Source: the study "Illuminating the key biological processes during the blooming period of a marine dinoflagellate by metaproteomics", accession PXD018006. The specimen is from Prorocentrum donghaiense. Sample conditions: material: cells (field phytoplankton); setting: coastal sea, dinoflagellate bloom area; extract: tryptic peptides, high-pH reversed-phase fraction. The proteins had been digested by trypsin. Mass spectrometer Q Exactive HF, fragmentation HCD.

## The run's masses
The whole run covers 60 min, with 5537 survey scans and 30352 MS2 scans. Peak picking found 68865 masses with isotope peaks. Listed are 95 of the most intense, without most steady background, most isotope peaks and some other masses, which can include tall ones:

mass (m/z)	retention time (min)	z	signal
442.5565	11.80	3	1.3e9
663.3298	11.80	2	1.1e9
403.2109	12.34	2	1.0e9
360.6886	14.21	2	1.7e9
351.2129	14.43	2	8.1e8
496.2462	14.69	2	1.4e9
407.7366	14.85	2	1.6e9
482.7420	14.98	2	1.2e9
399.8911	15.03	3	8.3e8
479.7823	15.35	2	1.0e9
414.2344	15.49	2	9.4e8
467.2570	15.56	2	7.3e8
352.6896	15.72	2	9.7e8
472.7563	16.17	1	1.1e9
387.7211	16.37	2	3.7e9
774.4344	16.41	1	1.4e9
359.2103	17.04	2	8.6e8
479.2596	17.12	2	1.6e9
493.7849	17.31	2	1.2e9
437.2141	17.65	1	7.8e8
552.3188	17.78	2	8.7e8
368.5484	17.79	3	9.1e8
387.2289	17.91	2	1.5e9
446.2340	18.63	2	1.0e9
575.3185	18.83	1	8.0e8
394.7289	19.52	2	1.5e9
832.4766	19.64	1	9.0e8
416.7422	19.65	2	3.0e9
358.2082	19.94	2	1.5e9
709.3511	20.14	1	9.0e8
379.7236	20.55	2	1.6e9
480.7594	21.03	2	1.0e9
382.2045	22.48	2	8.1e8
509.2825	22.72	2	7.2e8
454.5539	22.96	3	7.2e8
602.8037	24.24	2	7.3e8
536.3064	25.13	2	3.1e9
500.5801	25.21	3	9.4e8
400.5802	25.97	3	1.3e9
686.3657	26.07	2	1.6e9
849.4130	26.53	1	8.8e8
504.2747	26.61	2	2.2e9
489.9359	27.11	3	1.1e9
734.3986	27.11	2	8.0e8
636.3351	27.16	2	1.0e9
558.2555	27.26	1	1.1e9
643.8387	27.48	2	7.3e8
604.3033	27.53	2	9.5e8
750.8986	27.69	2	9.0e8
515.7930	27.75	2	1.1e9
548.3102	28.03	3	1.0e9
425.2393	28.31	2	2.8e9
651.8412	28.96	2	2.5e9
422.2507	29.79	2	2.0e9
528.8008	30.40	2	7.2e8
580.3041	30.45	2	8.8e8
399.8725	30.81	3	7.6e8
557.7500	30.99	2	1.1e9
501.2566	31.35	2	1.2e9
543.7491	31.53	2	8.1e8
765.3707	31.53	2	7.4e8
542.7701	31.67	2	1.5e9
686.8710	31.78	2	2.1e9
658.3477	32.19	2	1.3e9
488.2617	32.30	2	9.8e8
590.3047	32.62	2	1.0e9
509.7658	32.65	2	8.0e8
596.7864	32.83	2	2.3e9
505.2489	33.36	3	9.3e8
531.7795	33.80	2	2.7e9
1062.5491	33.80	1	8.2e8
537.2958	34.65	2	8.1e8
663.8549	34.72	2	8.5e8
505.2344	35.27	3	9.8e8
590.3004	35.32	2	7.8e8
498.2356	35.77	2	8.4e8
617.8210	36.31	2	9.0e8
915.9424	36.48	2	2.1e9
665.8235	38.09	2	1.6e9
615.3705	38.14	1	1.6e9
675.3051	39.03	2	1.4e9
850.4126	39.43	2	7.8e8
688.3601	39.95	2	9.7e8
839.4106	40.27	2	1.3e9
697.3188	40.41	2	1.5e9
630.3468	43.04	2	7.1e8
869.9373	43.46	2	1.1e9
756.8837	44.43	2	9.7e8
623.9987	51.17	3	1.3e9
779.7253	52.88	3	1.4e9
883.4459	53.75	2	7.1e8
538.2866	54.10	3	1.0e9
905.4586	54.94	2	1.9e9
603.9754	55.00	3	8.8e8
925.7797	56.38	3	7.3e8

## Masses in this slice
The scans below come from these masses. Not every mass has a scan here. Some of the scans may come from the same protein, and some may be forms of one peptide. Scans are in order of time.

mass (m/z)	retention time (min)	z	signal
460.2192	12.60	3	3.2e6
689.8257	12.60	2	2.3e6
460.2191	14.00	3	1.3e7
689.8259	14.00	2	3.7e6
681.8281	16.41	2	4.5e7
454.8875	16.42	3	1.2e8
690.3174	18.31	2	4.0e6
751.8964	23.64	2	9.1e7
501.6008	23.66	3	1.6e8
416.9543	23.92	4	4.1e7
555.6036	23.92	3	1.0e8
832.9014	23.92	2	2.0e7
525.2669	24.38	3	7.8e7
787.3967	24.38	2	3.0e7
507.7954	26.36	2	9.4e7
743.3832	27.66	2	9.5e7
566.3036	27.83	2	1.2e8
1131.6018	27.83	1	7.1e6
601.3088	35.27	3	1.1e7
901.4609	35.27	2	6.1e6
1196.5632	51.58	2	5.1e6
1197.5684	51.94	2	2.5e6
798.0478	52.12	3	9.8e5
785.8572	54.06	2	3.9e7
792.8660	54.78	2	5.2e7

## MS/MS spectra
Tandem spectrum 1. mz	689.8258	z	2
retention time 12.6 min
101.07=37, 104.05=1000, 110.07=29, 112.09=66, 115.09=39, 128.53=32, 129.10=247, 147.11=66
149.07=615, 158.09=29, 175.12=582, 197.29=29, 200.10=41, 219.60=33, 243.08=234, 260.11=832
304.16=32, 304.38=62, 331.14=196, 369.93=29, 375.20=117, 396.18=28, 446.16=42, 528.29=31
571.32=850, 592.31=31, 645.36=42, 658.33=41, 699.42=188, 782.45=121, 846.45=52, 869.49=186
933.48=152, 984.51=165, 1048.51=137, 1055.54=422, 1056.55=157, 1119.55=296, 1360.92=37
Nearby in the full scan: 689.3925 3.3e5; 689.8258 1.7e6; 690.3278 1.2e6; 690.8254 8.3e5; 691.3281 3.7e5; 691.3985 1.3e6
Match: MQADSM(ox)KPVAER
Certainty: 0.99
From: Mitochondrial 2-oxoglutarate/malate carrier protein (PCOR1329_LOCUS76855, A0ABN9XIA0, Prorocentrum cordatum)
Explained peaks: [(104.05, "immonium M"), (571.32, "y_5"), (260.11, "b_2"), (175.12, "y_1"), (1119.55, "y_10"), (243.08, "b_2-NH3"), (331.14, "b_3"), (699.42, "y_6"), (869.49, "y_8-CH4SO"), (984.51, "y_9-CH4SO"), (933.48, "y_8"), (1048.51, "y_9"), (782.45, "y_7-CH4SO"), (375.20, "y_3"), (112.09, "immonium R-NH3"), (846.45, "y_7"), (446.16, "b_4"), (200.10, "internal QA"), (101.07, "immonium Q"), (304.16, "y_2"), (158.09, "y_1-NH3")]

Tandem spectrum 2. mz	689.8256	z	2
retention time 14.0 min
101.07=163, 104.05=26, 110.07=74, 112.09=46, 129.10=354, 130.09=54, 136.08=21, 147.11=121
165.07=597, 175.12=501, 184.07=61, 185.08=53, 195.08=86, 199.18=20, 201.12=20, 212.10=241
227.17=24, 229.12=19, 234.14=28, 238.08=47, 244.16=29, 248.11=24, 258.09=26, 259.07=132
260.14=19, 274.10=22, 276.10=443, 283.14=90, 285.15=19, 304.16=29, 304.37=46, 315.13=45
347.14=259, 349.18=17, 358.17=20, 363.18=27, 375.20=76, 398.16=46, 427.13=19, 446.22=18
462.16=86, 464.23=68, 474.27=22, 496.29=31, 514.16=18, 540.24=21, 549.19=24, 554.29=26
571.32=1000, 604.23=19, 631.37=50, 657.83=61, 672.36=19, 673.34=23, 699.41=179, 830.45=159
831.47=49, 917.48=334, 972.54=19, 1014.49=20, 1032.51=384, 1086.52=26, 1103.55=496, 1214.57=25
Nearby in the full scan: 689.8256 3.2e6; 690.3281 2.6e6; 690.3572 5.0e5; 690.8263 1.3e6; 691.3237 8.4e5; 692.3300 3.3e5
Same precursor as scan 1. A modification may sit on another residue here, which would move the fragments between the two sites. Shared peaks include that scan's y_1, y_2, y_3, y_5 and y_6.
Match: M(ox)QADSMKPVAER
Certainty: 0.99
From: Mitochondrial 2-oxoglutarate/malate carrier protein (PCOR1329_LOCUS76855, A0ABN9XIA0, Prorocentrum cordatum)
Explained peaks: [(571.32, "y_5"), (175.12, "y_1"), (1103.55, "y_10"), (276.10, "b_2"), (1032.51, "y_9"), (917.48, "y_8"), (347.14, "b_3"), (212.10, "b_2-CH4SO"), (699.41, "y_6"), (101.07, "immonium Q"), (830.45, "y_7"), (259.07, "b_2-NH3"), (283.14, "b_3-CH4SO"), (462.16, "b_4"), (375.20, "y_3"), (657.83, "p-CH4SO++"), (112.09, "immonium R-NH3"), (398.16, "b_4-CH4SO"), (315.13, "internal QAD"), (304.16, "y_2"), (104.05, "immonium M"), (258.09, "b_2-H2O"), (554.29, "y_5-NH3"), (1086.52, "y_10-NH3"), (1214.57, "y_11-NH3"), (549.19, "b_5"), (248.11, "a_2"), (274.10, "internal ADS"), (474.27, "y_4"), (358.17, "y_3-NH3"), (260.14, "internal MK")]

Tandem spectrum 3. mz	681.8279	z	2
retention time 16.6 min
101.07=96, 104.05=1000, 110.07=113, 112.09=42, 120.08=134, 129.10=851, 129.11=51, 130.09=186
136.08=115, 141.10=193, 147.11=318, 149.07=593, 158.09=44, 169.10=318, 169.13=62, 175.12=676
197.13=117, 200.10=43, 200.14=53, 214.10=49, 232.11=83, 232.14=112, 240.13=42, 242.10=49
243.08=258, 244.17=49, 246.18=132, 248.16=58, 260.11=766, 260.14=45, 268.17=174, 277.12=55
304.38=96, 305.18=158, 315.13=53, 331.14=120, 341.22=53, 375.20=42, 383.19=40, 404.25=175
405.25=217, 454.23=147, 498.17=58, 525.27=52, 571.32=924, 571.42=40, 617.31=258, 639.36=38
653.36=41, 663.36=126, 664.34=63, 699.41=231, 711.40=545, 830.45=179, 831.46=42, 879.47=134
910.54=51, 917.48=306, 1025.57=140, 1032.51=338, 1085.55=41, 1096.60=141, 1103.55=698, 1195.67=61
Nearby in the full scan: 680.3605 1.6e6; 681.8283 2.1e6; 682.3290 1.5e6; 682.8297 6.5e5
Relative to scan 2, this peptide measures about 16.00 Da lighter. Shared peaks include that scan's y_1, y_3, y_5, y_6, y_7, y_8, y_9 and y_10. Moved by the same mass: scan 2's b_2 to 260.11, b_3 to 331.14.
Match: MQADSMKPVAER
Certainty: 0.99
From: Mitochondrial 2-oxoglutarate/malate carrier protein (PCOR1329_LOCUS76855, A0ABN9XIA0, Prorocentrum cordatum)
Explained peaks: [(104.05, "immonium M"), (571.32, "y_5"), (260.11, "b_2"), (1103.55, "y_10"), (175.12, "y_1"), (1032.51, "y_9"), (917.48, "y_8"), (243.08, "b_2-NH3"), (699.41, "y_6"), (830.45, "y_7"), (268.17, "internal PVA"), (331.14, "b_3"), (197.13, "internal PV"), (101.07, "immonium Q"), (232.11, "a_2"), (169.13, "internal PV-CO"), (315.13, "internal QAD"), (129.11, "immonium R"), (242.10, "b_2-H2O"), (158.09, "y_1-NH3"), (200.10, "internal QA"), (112.09, "immonium R-NH3"), (375.20, "y_3")]

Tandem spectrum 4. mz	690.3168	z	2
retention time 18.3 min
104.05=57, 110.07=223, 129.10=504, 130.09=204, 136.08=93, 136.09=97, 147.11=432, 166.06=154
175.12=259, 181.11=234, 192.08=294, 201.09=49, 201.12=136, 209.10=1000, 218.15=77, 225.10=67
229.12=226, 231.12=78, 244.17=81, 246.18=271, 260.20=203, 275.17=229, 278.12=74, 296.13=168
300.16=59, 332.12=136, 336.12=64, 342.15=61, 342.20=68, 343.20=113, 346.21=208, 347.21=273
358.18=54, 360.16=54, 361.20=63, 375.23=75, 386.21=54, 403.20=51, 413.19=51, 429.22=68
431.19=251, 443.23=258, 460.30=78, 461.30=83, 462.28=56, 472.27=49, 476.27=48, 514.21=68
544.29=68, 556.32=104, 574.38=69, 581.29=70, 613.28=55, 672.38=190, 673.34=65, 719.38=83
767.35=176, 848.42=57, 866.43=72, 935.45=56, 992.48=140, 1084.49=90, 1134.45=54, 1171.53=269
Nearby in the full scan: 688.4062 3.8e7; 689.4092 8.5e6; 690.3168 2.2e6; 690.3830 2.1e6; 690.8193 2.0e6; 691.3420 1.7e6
Match: AHSSMVGEGYDVK
Certainty: 0.99
From: Phosphoglycerate kinase (PCOR1329_LOCUS60961, A0ABN9VWM9, Prorocentrum cordatum)
Explained peaks: [(209.10, "b_2"), (129.10, "y_1-H2O"), (147.11, "y_1"), (246.18, "y_2"), (1171.53, "y_11"), (181.11, "a_2"), (110.07, "immonium H"), (130.09, "y_1-NH3"), (767.35, "y_7"), (296.13, "b_3"), (136.08, "immonium Y"), (1084.49, "y_10"), (278.12, "b_3-H2O"), (866.43, "y_8"), (581.29, "y_5"), (514.21, "b_5"), (225.10, "internal HS"), (336.12, "internal GYD"), (361.20, "y_3"), (104.05, "immonium M"), (848.42, "y_8-H2O"), (613.28, "b_6"), (1134.45, "b_11")]

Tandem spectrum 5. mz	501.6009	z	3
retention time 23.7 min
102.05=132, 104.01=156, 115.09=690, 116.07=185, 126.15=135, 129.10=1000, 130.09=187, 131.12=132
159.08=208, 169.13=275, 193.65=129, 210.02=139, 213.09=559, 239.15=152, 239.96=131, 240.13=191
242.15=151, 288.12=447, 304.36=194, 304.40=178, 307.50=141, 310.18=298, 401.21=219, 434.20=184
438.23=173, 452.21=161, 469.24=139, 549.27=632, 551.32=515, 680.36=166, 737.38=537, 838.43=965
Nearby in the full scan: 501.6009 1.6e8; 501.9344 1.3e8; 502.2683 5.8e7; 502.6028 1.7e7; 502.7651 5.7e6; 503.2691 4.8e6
Match: QKPDPVTGELQYK
Certainty: 0.99
From: Mitochondrial 2-oxoglutarate/malate carrier protein (PCOR1329_LOCUS76855, A0ABN9XIA0, Prorocentrum cordatum)
Explained peaks: [(129.10, "y_1-H2O"), (838.43, "y_7"), (549.27, "b_5-NH3"), (213.09, "internal PD"), (737.38, "y_6"), (551.32, "y_4"), (288.12, "internal TGE"), (310.18, "y_2"), (401.21, "internal TGEL"), (159.08, "internal TG"), (240.13, "b_2-NH3"), (130.09, "y_1-NH3"), (438.23, "y_3"), (680.36, "y_5"), (452.21, "b_4-NH3"), (239.15, "b_2-H2O"), (242.15, "internal LQ"), (469.24, "b_4"), (102.05, "immonium E")]

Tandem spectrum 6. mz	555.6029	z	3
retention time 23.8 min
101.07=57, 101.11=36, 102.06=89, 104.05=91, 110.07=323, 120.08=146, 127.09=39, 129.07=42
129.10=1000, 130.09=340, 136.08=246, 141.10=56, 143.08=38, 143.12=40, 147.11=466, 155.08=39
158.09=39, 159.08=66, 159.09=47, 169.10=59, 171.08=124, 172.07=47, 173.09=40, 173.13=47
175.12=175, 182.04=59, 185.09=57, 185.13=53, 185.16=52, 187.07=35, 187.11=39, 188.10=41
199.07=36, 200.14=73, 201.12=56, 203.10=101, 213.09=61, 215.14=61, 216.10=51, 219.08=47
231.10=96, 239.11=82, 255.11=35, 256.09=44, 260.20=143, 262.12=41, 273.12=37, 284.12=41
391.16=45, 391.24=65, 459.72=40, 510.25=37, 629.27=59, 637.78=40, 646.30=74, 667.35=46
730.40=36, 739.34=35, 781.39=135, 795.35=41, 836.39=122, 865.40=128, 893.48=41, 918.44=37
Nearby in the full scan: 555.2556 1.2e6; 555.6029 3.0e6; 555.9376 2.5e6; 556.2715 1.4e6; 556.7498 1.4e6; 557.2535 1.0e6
Match: KTETADTHNFEMLK
Certainty: 0.99
From: Reverse transcriptase Ty1/copia-type domain-containing protein (PCOR1329_LOCUS67118, A0ABN9WKJ1, Prorocentrum cordatum)
Explained peaks: [(129.10, "y_1-H2O"), (147.11, "y_1"), (130.09, "y_1-NH3"), (110.07, "immonium H"), (120.08, "immonium F"), (260.20, "y_2"), (781.39, "y_6"), (104.05, "immonium M"), (102.06, "immonium E"), (646.30, "b_6"), (391.24, "y_3"), (629.27, "b_6-NH3"), (667.35, "y_5"), (391.16, "internal NFE"), (637.78, "b_11++"), (459.72, "y_7++"), (918.44, "y_7"), (510.25, "y_8++"), (101.11, "a_1")]

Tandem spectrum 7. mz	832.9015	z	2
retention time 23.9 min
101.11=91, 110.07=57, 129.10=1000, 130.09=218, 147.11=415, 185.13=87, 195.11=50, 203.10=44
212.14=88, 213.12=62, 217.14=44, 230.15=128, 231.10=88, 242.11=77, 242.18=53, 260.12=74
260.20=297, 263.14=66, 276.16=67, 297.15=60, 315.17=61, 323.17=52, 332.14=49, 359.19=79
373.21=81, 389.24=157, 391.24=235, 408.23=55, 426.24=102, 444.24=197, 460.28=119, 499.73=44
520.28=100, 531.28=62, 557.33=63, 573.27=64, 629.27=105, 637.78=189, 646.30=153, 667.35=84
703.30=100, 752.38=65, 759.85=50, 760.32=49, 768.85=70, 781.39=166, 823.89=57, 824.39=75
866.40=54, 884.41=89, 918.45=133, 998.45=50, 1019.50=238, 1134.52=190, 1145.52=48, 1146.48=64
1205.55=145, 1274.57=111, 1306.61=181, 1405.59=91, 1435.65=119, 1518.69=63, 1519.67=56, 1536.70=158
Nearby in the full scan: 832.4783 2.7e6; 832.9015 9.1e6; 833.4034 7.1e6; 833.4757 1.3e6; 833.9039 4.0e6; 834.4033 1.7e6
The same neutral mass as scan 6, at another charge and at about the same time. Recurring here: that scan's b_6, b_11++, y_1, y_2, y_3, y_5, y_6 and y_7.
Match: KTETADTHNFEMLK
Certainty: 0.99
From: Reverse transcriptase Ty1/copia-type domain-containing protein (PCOR1329_LOCUS67118, A0ABN9WKJ1, Prorocentrum cordatum)
Explained peaks: [(129.10, "y_1-H2O"), (147.11, "y_1"), (260.20, "y_2"), (1019.50, "y_8"), (391.24, "y_3"), (130.09, "y_1-NH3"), (1134.52, "y_9"), (637.78, "b_11++"), (1306.61, "y_11"), (781.39, "y_6"), (1536.70, "y_13"), (646.30, "b_6"), (1205.55, "y_10"), (918.45, "y_7"), (230.15, "b_2"), (1435.65, "y_12"), (1274.57, "b_11"), (629.27, "b_6-NH3"), (703.30, "b_12++"), (520.28, "y_4"), (101.11, "a_1"), (1405.59, "b_12"), (884.41, "b_8"), (212.14, "b_2-H2O"), (231.10, "internal TE"), (667.35, "y_5"), (359.19, "b_3"), (824.39, "p-NH3++"), (768.85, "y_13++"), (573.27, "b_10++"), (1518.69, "b_13"), (531.28, "b_5"), (213.12, "b_2-NH3"), (110.07, "immonium H"), (823.89, "p-H2O++"), (1519.67, "y_13-NH3"), (866.40, "b_8-H2O"), (242.18, "y_2-H2O"), (759.85, "b_13++"), (998.45, "b_9"), (332.14, "internal TET"), (1145.52, "b_10"), (203.10, "internal TE-CO"), (499.73, "b_9++")]

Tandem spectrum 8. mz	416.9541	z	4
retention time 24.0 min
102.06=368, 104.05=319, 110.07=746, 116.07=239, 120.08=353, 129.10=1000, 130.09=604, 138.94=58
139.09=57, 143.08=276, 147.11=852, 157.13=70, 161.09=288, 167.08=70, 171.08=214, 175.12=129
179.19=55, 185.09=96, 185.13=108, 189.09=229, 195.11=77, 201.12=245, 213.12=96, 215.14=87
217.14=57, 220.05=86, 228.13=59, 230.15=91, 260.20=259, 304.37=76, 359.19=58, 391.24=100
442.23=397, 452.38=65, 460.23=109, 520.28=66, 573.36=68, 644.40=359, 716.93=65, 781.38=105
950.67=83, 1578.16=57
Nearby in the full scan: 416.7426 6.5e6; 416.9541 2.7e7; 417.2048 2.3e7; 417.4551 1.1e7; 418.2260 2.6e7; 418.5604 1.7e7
Same neutral mass as scan 6, at another charge and at about the same time. The peaks in common include scan 6's y_1, y_2 and y_3.
Match: KTETADTHNFEMLK
Certainty: 0.99
From: Reverse transcriptase Ty1/copia-type domain-containing protein (PCOR1329_LOCUS67118, A0ABN9WKJ1, Prorocentrum cordatum)
Explained peaks: [(129.10, "y_1-H2O"), (147.11, "y_1"), (110.07, "immonium H"), (130.09, "y_1-NH3"), (442.23, "b_4-H2O"), (102.06, "immonium E"), (120.08, "immonium F"), (104.05, "immonium M"), (260.20, "y_2"), (460.23, "b_4"), (391.24, "y_3"), (213.12, "b_2-NH3"), (230.15, "b_2"), (520.28, "y_4"), (359.19, "b_3")]

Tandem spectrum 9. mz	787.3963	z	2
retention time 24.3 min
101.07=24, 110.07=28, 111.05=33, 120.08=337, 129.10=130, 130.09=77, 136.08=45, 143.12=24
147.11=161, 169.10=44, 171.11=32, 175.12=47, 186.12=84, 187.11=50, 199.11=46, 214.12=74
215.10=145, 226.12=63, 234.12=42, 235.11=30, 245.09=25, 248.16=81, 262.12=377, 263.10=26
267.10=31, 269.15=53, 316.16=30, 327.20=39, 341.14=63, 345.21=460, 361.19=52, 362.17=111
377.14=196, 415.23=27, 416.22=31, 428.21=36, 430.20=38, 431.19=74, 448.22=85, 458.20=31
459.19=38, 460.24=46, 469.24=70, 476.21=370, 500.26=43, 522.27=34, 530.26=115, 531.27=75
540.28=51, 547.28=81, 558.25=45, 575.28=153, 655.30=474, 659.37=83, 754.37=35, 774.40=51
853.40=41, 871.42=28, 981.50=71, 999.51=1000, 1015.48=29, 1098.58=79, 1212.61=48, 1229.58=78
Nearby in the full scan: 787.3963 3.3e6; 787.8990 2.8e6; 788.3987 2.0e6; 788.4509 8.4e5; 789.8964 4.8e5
Match: VDFNVPQDKADPTK
Certainty: 0.99
From: a variant or close relative of Phosphoglycerate kinase (PCOR1329_LOCUS60961, A0ABN9VWM9, Prorocentrum cordatum)
Explained peaks: [(999.51, "y_9"), (655.30, "b_6-NH3"), (345.21, "y_3"), (262.12, "internal FN"), (476.21, "b_4"), (120.08, "immonium F"), (377.14, "internal DFN"), (147.11, "y_1"), (575.28, "b_5"), (215.10, "b_2"), (129.10, "y_1-H2O"), (362.17, "b_3"), (448.22, "a_4"), (186.12, "internal NV-CO"), (659.37, "y_6"), (248.16, "y_2"), (547.28, "a_5"), (1098.58, "y_10"), (1229.58, "b_11"), (130.09, "y_1-NH3"), (531.27, "y_5"), (214.12, "internal NV"), (981.50, "y_9-H2O"), (469.24, "internal PQDK"), (341.14, "internal PQD"), (226.12, "internal PQ"), (361.19, "internal FNV"), (540.28, "internal PQDKA"), (774.40, "y_7"), (187.11, "a_2"), (1212.61, "y_11"), (199.11, "internal PT"), (460.24, "y_4"), (558.25, "b_5-NH3"), (500.26, "y_9++"), (234.12, "internal FN-CO"), (327.20, "y_3-H2O"), (430.20, "internal DKAD"), (459.19, "b_4-NH3"), (171.11, "internal PT-CO"), (458.20, "b_4-H2O"), (235.11, "internal DF-CO"), (263.10, "internal DF"), (101.07, "immonium Q")]

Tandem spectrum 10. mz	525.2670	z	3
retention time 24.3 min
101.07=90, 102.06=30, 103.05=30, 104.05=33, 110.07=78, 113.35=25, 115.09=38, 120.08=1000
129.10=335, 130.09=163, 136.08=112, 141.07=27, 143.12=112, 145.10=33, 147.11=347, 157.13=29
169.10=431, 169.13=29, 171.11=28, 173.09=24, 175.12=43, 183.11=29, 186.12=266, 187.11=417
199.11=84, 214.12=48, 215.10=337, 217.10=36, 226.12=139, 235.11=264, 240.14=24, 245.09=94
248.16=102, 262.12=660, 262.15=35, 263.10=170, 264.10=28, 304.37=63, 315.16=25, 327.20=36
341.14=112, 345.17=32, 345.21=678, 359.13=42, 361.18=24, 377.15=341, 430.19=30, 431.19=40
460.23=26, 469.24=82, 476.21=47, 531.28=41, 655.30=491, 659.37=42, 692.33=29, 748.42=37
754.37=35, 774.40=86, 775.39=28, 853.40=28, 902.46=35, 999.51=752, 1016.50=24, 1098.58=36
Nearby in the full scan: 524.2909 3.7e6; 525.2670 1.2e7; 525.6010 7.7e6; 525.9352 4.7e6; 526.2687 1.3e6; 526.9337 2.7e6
The same neutral mass as scan 9, at another charge and at about the same time. Shared peaks include scan 9's y_1, y_2, y_3, y_5, y_6, y_7, y_9 and y_10.
Match: VDFNVPQDKADPTK
Certainty: 0.99
From: a variant or close relative of Phosphoglycerate kinase (PCOR1329_LOCUS60961, A0ABN9VWM9, Prorocentrum cordatum)
Explained peaks: [(120.08, "immonium F"), (999.51, "y_9"), (345.21, "y_3"), (262.12, "internal FN"), (655.30, "b_6-NH3"), (187.11, "a_2"), (147.11, "y_1"), (377.15, "internal DFN"), (215.10, "b_2"), (129.10, "y_1-H2O"), (186.12, "internal NV-CO"), (130.09, "y_1-NH3"), (226.12, "internal PQ"), (341.14, "internal PQD"), (248.16, "y_2"), (101.07, "immonium Q"), (774.40, "y_7"), (199.11, "internal PT"), (469.24, "internal PQDK"), (214.12, "internal NV"), (476.21, "b_4"), (659.37, "y_6"), (531.28, "y_5"), (327.20, "y_3-H2O"), (1098.58, "y_10"), (902.46, "y_8"), (430.19, "internal DKAD"), (171.11, "internal PT-CO"), (361.18, "internal FNV")]

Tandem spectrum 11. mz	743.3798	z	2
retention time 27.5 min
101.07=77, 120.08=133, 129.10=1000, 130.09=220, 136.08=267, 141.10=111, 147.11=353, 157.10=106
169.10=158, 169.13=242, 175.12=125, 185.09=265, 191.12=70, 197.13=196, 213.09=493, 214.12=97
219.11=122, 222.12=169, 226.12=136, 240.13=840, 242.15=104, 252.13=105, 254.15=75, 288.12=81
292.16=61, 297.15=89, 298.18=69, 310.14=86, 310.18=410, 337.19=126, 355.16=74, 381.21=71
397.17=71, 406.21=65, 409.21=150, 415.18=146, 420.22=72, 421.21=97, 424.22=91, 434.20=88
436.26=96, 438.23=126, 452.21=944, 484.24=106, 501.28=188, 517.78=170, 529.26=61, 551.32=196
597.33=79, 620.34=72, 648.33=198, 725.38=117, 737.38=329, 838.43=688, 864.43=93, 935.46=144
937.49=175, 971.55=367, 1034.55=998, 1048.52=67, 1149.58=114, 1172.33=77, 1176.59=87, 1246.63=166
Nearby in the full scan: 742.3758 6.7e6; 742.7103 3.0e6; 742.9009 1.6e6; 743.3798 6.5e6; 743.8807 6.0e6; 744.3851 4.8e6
Against scan 5, this peptide measures about 17.04 Da lighter. The peaks in common include that scan's y_2, y_3, y_4, y_6 and y_7. Moved by the same mass: that scan's b_4 to 452.21.
Match: (pyro)-QKPDPVTGELQYK
Certainty: 0.99
From: Mitochondrial 2-oxoglutarate/malate carrier protein (PCOR1329_LOCUS76855, A0ABN9XIA0, Prorocentrum cordatum)
Explained peaks: [(129.10, "y_1-H2O"), (1034.55, "y_9"), (452.21, "b_4"), (240.13, "b_2"), (838.43, "y_7"), (213.09, "internal PD"), (310.18, "y_2"), (147.11, "y_1"), (737.38, "y_6"), (136.08, "immonium Y"), (185.09, "internal PD-CO"), (169.13, "internal PV-CO"), (130.09, "y_1-NH3"), (648.33, "b_6"), (197.13, "internal PV"), (551.32, "y_4"), (937.49, "y_8"), (517.78, "y_9++"), (222.12, "b_2-H2O"), (1246.63, "y_11"), (409.21, "internal PDPV"), (337.19, "b_3"), (438.23, "y_3"), (1149.58, "y_10"), (484.24, "internal PVTGE"), (242.15, "internal LQ"), (421.21, "y_3-NH3"), (424.22, "a_4"), (434.20, "b_4-H2O"), (1176.59, "b_11"), (310.14, "internal PDP"), (288.12, "internal TGE"), (597.33, "internal PVTGEL"), (101.07, "immonium Q"), (620.34, "a_6"), (420.22, "y_3-H2O"), (298.18, "internal PVT"), (1048.52, "b_10"), (292.16, "y_2-H2O")]

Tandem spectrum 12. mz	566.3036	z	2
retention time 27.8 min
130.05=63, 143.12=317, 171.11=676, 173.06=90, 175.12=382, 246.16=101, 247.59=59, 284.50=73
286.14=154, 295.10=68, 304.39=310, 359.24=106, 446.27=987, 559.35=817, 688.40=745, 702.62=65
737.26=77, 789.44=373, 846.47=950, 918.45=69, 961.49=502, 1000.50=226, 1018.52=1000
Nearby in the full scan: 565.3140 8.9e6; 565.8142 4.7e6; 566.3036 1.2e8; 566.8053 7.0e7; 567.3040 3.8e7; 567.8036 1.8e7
Match: LGDGTEISLAR
Certainty: 0.99
From: Reverse transcriptase Ty1/copia-type domain-containing protein (PCOR1329_LOCUS67118, A0ABN9WKJ1, Prorocentrum cordatum)
Explained peaks: [(1018.52, "y_10"), (446.27, "y_4"), (846.47, "y_8"), (559.35, "y_5"), (688.40, "y_6"), (171.11, "b_2"), (961.49, "y_9"), (175.12, "y_1"), (789.44, "y_7"), (143.12, "a_2"), (1000.50, "y_10-H2O"), (286.14, "b_3"), (359.24, "y_3"), (246.16, "y_2"), (173.06, "internal GD")]

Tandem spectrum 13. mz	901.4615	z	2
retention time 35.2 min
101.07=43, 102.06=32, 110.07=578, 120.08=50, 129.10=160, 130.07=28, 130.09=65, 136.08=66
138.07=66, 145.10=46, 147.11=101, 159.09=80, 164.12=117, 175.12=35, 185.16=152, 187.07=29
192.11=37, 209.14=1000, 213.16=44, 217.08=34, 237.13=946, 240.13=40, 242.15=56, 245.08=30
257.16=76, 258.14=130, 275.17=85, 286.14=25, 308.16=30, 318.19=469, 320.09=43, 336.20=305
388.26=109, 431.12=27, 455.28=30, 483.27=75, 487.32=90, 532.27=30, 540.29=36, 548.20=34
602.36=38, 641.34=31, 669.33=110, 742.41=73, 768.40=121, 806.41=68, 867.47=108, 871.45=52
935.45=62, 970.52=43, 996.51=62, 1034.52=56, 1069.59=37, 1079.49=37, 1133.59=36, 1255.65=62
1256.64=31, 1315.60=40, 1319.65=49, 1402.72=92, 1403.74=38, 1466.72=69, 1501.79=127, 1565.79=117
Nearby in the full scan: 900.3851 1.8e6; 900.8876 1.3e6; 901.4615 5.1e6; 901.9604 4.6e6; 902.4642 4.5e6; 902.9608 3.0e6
Match: HVVFGEVVEGM(ox)DVLQK
Certainty: 0.99
From: peptidylprolyl isomerase (PCOR1329_LOCUS544, A0ABN9P7V2, Prorocentrum cordatum)
Explained peaks: [(209.14, "a_2"), (237.13, "b_2"), (110.07, "immonium H"), (318.19, "b_3-H2O"), (336.20, "b_3"), (129.10, "y_1-H2O"), (185.16, "internal VL-CO"), (258.14, "y_2-NH3"), (1501.79, "y_14-CH4SO"), (768.40, "b_7"), (1565.79, "y_14"), (669.33, "b_6"), (388.26, "y_3"), (867.47, "b_8"), (147.11, "y_1"), (1402.72, "y_13-CH4SO"), (487.32, "y_4"), (275.17, "y_2"), (257.16, "y_2-H2O"), (483.27, "b_4"), (742.41, "y_7-CH4SO"), (1466.72, "y_13"), (806.41, "y_7"), (130.09, "y_1-NH3"), (996.51, "b_9"), (935.45, "y_8"), (1255.65, "y_12-CH4SO"), (1034.52, "y_9"), (242.15, "internal LQ"), (871.45, "y_8-CH4SO"), (120.08, "immonium F"), (1319.65, "y_12"), (213.16, "internal VL"), (101.07, "immonium Q"), (320.09, "internal GM(ox)D"), (970.52, "y_9-CH4SO"), (1315.60, "b_12"), (602.36, "y_5"), (1069.59, "y_10-CH4SO"), (1133.59, "y_10"), (540.29, "b_5"), (102.06, "immonium E"), (641.34, "a_6"), (455.28, "a_4"), (187.07, "internal GE"), (286.14, "internal GEV")]

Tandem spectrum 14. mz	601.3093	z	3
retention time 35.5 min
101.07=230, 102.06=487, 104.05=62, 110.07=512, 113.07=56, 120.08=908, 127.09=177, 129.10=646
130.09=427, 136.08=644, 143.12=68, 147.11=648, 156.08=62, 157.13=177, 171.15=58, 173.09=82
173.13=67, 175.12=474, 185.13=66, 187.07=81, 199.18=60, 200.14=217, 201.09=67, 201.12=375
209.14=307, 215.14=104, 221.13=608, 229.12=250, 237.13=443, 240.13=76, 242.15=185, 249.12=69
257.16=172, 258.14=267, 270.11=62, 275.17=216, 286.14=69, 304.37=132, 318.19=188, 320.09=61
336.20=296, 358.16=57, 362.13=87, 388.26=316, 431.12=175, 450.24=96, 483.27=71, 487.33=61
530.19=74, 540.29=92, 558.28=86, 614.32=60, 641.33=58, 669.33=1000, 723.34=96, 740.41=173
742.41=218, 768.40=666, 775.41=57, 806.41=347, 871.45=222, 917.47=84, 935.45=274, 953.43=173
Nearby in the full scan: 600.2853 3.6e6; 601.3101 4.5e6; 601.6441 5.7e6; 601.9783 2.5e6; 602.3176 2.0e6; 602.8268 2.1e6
Same neutral mass as scan 13, at another charge and at about the same time. Shared peaks include that scan's b_6, b_7, y_1, y_2, y_3, y_4, y_7 and y_8.
Match: HVVFGEVVEGM(ox)DVLQK
Certainty: 0.99
From: peptidylprolyl isomerase (PCOR1329_LOCUS544, A0ABN9P7V2, Prorocentrum cordatum)
Explained peaks: [(669.33, "b_6"), (120.08, "immonium F"), (768.40, "b_7"), (147.11, "y_1"), (129.10, "y_1-H2O"), (110.07, "immonium H"), (102.06, "immonium E"), (237.13, "b_2"), (130.09, "y_1-NH3"), (201.12, "internal EV-CO"), (806.41, "y_7"), (388.26, "y_3"), (209.14, "a_2"), (336.20, "b_3"), (935.45, "y_8"), (258.14, "y_2-NH3"), (229.12, "internal EV"), (101.07, "immonium Q"), (871.45, "y_8-CH4SO"), (742.41, "y_7-CH4SO"), (275.17, "y_2"), (318.19, "b_3-H2O"), (242.15, "internal LQ"), (740.41, "a_7"), (257.16, "y_2-H2O"), (540.29, "b_5"), (187.07, "internal GE"), (483.27, "b_4"), (286.14, "internal GEV"), (104.05, "immonium M"), (487.33, "y_4"), (320.09, "internal GM(ox)D")]

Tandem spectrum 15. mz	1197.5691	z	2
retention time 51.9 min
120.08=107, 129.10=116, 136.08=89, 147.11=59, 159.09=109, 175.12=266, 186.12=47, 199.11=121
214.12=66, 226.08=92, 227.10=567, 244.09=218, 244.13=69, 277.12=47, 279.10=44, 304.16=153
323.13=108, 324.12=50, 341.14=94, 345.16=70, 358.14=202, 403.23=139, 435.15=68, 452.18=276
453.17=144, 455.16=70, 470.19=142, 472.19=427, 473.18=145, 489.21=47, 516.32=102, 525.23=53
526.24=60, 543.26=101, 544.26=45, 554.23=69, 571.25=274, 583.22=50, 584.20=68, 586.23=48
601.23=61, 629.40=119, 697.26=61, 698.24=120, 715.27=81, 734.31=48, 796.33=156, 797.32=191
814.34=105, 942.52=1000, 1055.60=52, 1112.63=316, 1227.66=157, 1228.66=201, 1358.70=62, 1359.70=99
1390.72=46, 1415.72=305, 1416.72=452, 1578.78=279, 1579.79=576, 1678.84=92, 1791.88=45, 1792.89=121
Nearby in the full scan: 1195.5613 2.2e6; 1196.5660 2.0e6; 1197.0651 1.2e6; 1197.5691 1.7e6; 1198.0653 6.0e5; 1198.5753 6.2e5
Match: ENPEMNVYGMDGIPSELLVER picked at isotope +2
Certainty: 0.99
From: C2H2-type domain-containing protein (PCOR1329_LOCUS10953, A0ABN9QDL9, Prorocentrum cordatum)
Explained peaks: [(942.52, "y_8"), (1579.79, "y_14 M+1"), (227.10, "internal PE"), (1416.72, "y_13 M+1"), (472.19, "internal NPEM"), (1112.63, "y_10"), (1415.72, "y_13"), (1578.78, "y_14"), (452.18, "b_4-H2O"), (571.25, "internal PEMNV"), (175.12, "y_1"), (244.09, "b_2"), (358.14, "internal PEM"), (1228.66, "y_11 M+1"), (797.32, "b_7-NH3"), (1227.66, "y_11"), (796.33, "b_7-H2O"), (304.16, "y_2"), (470.19, "b_4"), (403.23, "y_3"), (1792.89, "y_16 M+1"), (199.11, "internal PE-CO"), (698.24, "b_6-NH3"), (629.40, "y_5"), (323.13, "b_3-H2O"), (814.34, "b_7"), (516.32, "y_4"), (1359.70, "y_12 M+1"), (341.14, "b_3"), (226.08, "b_2-H2O"), (136.08, "immonium Y"), (715.27, "b_6"), (584.20, "b_5-NH3"), (214.12, "internal NV"), (1358.70, "y_12"), (601.23, "b_5"), (697.26, "b_6-H2O"), (1055.60, "y_9"), (324.12, "b_3-NH3"), (583.22, "b_5-H2O"), (734.31, "internal PEMNVY"), (186.12, "internal NV-CO"), (1791.88, "y_16")]

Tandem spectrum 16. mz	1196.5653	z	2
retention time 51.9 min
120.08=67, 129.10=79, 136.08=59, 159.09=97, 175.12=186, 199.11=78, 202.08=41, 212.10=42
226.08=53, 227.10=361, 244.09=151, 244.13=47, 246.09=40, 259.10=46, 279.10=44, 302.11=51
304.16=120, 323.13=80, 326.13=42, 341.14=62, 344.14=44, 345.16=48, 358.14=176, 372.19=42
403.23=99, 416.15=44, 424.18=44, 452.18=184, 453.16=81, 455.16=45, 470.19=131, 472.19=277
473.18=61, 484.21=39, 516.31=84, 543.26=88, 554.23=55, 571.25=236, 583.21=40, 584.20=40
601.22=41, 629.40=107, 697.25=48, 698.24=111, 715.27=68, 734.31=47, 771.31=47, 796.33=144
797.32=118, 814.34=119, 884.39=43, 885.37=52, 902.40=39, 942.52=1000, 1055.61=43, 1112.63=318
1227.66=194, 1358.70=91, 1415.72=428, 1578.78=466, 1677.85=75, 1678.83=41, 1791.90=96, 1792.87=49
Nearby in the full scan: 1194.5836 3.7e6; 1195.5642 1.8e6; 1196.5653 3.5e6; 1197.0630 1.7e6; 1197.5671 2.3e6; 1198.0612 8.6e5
Match: ENPEMNVYGMDGIPSELLVER
Certainty: 0.99
From: C2H2-type domain-containing protein (PCOR1329_LOCUS10953, A0ABN9QDL9, Prorocentrum cordatum)
Explained peaks: [(942.52, "y_8"), (1578.78, "y_14"), (1415.72, "y_13"), (227.10, "internal PE"), (1112.63, "y_10"), (472.19, "internal NPEM"), (571.25, "internal PEMNV"), (1227.66, "y_11"), (175.12, "y_1"), (452.18, "b_4-H2O"), (358.14, "internal PEM"), (244.09, "b_2"), (796.33, "b_7-H2O"), (470.19, "b_4"), (304.16, "y_2"), (814.34, "b_7"), (797.32, "b_7-NH3"), (698.24, "b_6-NH3"), (629.40, "y_5"), (403.23, "y_3"), (1791.90, "y_16"), (1358.70, "y_12"), (516.31, "y_4"), (453.16, "b_4-NH3"), (323.13, "b_3-H2O"), (199.11, "internal PE-CO"), (1677.85, "y_15"), (715.27, "b_6"), (341.14, "b_3"), (136.08, "immonium Y"), (226.08, "b_2-H2O"), (345.16, "internal MNV"), (697.25, "b_6-H2O"), (1055.61, "y_9"), (212.10, "internal NP"), (246.09, "internal MN"), (584.20, "b_5-NH3")]

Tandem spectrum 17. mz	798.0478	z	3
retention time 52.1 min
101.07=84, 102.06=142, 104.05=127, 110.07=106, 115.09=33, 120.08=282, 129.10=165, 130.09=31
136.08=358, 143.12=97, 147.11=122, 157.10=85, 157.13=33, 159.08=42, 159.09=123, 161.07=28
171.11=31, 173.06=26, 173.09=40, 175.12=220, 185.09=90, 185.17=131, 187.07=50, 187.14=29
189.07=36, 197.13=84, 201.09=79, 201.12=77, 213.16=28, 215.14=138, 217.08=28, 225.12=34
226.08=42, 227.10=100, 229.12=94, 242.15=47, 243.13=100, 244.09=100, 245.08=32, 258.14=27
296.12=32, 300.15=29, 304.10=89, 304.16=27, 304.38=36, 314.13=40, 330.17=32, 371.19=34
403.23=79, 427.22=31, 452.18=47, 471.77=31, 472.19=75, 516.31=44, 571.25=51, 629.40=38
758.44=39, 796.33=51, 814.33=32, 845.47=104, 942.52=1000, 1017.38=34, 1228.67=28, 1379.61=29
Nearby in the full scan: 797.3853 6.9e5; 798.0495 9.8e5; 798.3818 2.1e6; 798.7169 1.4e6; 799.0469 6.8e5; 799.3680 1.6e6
The same neutral mass as scan 16, in a different charge state and at about the same time. The peaks in common include that scan's b_2, y_1, y_2, y_3, y_4, y_5 and y_8.
Match: ENPEMNVYGMDGIPSELLVER
Certainty: 0.90
From: C2H2-type domain-containing protein (PCOR1329_LOCUS10953, A0ABN9QDL9, Prorocentrum cordatum)
Explained peaks: [(942.52, "y_8"), (136.08, "immonium Y"), (175.12, "y_1"), (102.06, "a_1"), (215.14, "internal EL-CO"), (185.17, "internal LV-CO"), (104.05, "immonium M"), (845.47, "y_7"), (243.13, "internal EL"), (227.10, "internal PE"), (244.09, "b_2"), (143.12, "internal GI-CO"), (229.12, "internal VE"), (185.09, "internal PS"), (304.10, "internal GMD"), (157.10, "internal PS-CO"), (403.23, "y_3"), (201.12, "internal VE-CO"), (472.19, "internal NPEM"), (571.25, "internal PEMNV"), (796.33, "b_7-H2O"), (452.18, "b_4-H2O"), (516.31, "y_4"), (226.08, "b_2-H2O"), (314.13, "internal PSE"), (758.44, "y_6"), (629.40, "y_5"), (189.07, "internal GM"), (225.12, "internal EL-H2O"), (296.12, "internal PSE-H2O"), (330.17, "internal SEL"), (427.22, "internal IPSE"), (171.11, "internal GI"), (471.77, "y_8++"), (213.16, "internal LV"), (217.08, "internal SE"), (161.07, "internal GM-CO"), (304.16, "y_2"), (173.06, "internal DG")]

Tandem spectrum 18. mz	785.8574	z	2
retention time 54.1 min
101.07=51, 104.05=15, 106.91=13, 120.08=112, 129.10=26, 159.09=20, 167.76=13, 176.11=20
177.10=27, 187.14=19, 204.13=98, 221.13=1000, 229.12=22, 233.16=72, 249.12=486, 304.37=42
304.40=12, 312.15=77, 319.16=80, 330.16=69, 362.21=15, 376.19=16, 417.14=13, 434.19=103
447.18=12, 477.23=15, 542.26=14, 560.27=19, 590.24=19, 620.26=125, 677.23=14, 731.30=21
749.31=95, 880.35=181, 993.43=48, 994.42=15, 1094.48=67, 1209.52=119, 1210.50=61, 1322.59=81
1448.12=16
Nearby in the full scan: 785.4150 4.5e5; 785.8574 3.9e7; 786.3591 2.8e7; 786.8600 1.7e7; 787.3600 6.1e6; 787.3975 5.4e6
Match: TFIDTIMEWDDGK
Certainty: 0.99
From: EIF3d (PCOR1329_LOCUS85606, A0ABN9YIQ7, Prorocentrum cordatum)
Explained peaks: [(221.13, "a_2"), (249.12, "b_2"), (880.35, "y_7"), (620.26, "y_5"), (1209.52, "y_10"), (120.08, "immonium F"), (434.19, "y_4"), (204.13, "y_2"), (749.31, "y_6"), (1322.59, "y_11"), (319.16, "y_3"), (312.15, "internal IDT-H2O"), (330.16, "internal IDT"), (1094.48, "y_9"), (993.43, "y_8"), (129.10, "y_1-H2O"), (229.12, "internal ID"), (731.30, "y_6-H2O"), (159.09, "immonium W"), (560.27, "b_5-H2O"), (376.19, "internal FID"), (362.21, "b_3"), (104.05, "immonium M"), (477.23, "b_4")]

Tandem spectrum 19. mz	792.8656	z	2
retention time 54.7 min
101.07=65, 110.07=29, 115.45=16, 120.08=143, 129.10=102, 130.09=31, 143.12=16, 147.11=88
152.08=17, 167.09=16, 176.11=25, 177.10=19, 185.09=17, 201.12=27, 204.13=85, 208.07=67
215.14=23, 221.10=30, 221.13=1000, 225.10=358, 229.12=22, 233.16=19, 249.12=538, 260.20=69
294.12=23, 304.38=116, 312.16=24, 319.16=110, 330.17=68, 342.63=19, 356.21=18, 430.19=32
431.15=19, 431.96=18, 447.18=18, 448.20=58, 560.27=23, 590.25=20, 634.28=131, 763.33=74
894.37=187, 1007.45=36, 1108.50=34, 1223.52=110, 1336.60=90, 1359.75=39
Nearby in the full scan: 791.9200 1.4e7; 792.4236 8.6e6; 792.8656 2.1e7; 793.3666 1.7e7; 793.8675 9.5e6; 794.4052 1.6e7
Match: unassigned

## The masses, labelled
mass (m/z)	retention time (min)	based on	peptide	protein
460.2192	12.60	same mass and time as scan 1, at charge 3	MQADSM(ox)KPVAER	Mitochondrial 2-oxoglutarate/malate carrier protein (A0ABN9XIA0)
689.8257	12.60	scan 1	MQADSM(ox)KPVAER	Mitochondrial 2-oxoglutarate/malate carrier protein (A0ABN9XIA0)
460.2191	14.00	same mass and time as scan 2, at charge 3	M(ox)QADSMKPVAER	Mitochondrial 2-oxoglutarate/malate carrier protein (A0ABN9XIA0)
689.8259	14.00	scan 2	M(ox)QADSMKPVAER	Mitochondrial 2-oxoglutarate/malate carrier protein (A0ABN9XIA0)
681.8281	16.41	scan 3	MQADSMKPVAER	Mitochondrial 2-oxoglutarate/malate carrier protein (A0ABN9XIA0)
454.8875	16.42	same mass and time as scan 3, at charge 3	MQADSMKPVAER	Mitochondrial 2-oxoglutarate/malate carrier protein (A0ABN9XIA0)
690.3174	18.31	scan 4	AHSSMVGEGYDVK	Phosphoglycerate kinase (A0ABN9VWM9)
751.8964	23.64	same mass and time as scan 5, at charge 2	QKPDPVTGELQYK	Mitochondrial 2-oxoglutarate/malate carrier protein (A0ABN9XIA0)
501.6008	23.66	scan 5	QKPDPVTGELQYK	Mitochondrial 2-oxoglutarate/malate carrier protein (A0ABN9XIA0)
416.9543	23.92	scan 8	KTETADTHNFEMLK	Reverse transcriptase Ty1/copia-type domain-containing protein (A0ABN9WKJ1)
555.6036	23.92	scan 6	KTETADTHNFEMLK	Reverse transcriptase Ty1/copia-type domain-containing protein (A0ABN9WKJ1)
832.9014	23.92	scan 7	KTETADTHNFEMLK	Reverse transcriptase Ty1/copia-type domain-containing protein (A0ABN9WKJ1)
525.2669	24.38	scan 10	VDFNVPQDKADPTK	a variant or close relative of Phosphoglycerate kinase (A0ABN9VWM9)
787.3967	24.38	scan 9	VDFNVPQDKADPTK	a variant or close relative of Phosphoglycerate kinase (A0ABN9VWM9)
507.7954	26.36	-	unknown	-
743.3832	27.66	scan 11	(pyro)-QKPDPVTGELQYK	Mitochondrial 2-oxoglutarate/malate carrier protein (A0ABN9XIA0)
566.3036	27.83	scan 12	LGDGTEISLAR	Reverse transcriptase Ty1/copia-type domain-containing protein (A0ABN9WKJ1)
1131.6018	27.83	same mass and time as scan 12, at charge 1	LGDGTEISLAR	Reverse transcriptase Ty1/copia-type domain-containing protein (A0ABN9WKJ1)
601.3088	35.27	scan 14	HVVFGEVVEGM(ox)DVLQK	peptidylprolyl isomerase (A0ABN9P7V2)
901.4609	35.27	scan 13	HVVFGEVVEGM(ox)DVLQK	peptidylprolyl isomerase (A0ABN9P7V2)
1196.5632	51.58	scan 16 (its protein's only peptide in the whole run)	ENPEMNVYGMDGIPSELLVER	C2H2-type domain-containing protein (A0ABN9QDL9) (rests on one peptide)
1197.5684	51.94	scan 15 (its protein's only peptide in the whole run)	ENPEMNVYGMDGIPSELLVER picked at isotope +2	C2H2-type domain-containing protein (A0ABN9QDL9) (rests on one peptide)
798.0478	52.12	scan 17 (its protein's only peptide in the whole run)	ENPEMNVYGMDGIPSELLVER	C2H2-type domain-containing protein (A0ABN9QDL9) (rests on one peptide)
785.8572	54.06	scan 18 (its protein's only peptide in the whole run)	TFIDTIMEWDDGK	EIF3d (A0ABN9YIQ7) (rests on one peptide)
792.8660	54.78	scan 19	unknown	-

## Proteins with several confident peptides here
- Scans 1, 2, 3, 5 and 11: 2 peptides of Mitochondrial 2-oxoglutarate/malate carrier protein (PCOR1329_LOCUS76855, A0ABN9XIA0, Prorocentrum cordatum). These scans cover residues 132-143 and 233-245 of its 252 residues.
- Scans 4, 9 and 10: 2 peptides of Phosphoglycerate kinase (PCOR1329_LOCUS60961, A0ABN9VWM9, Prorocentrum cordatum) or of its close relatives.
- Scans 6, 7, 8 and 12: 2 peptides of Reverse transcriptase Ty1/copia-type domain-containing protein (PCOR1329_LOCUS67118, A0ABN9WKJ1, Prorocentrum cordatum). These scans cover residues 13-23 and 291-304 of its 2441 residues.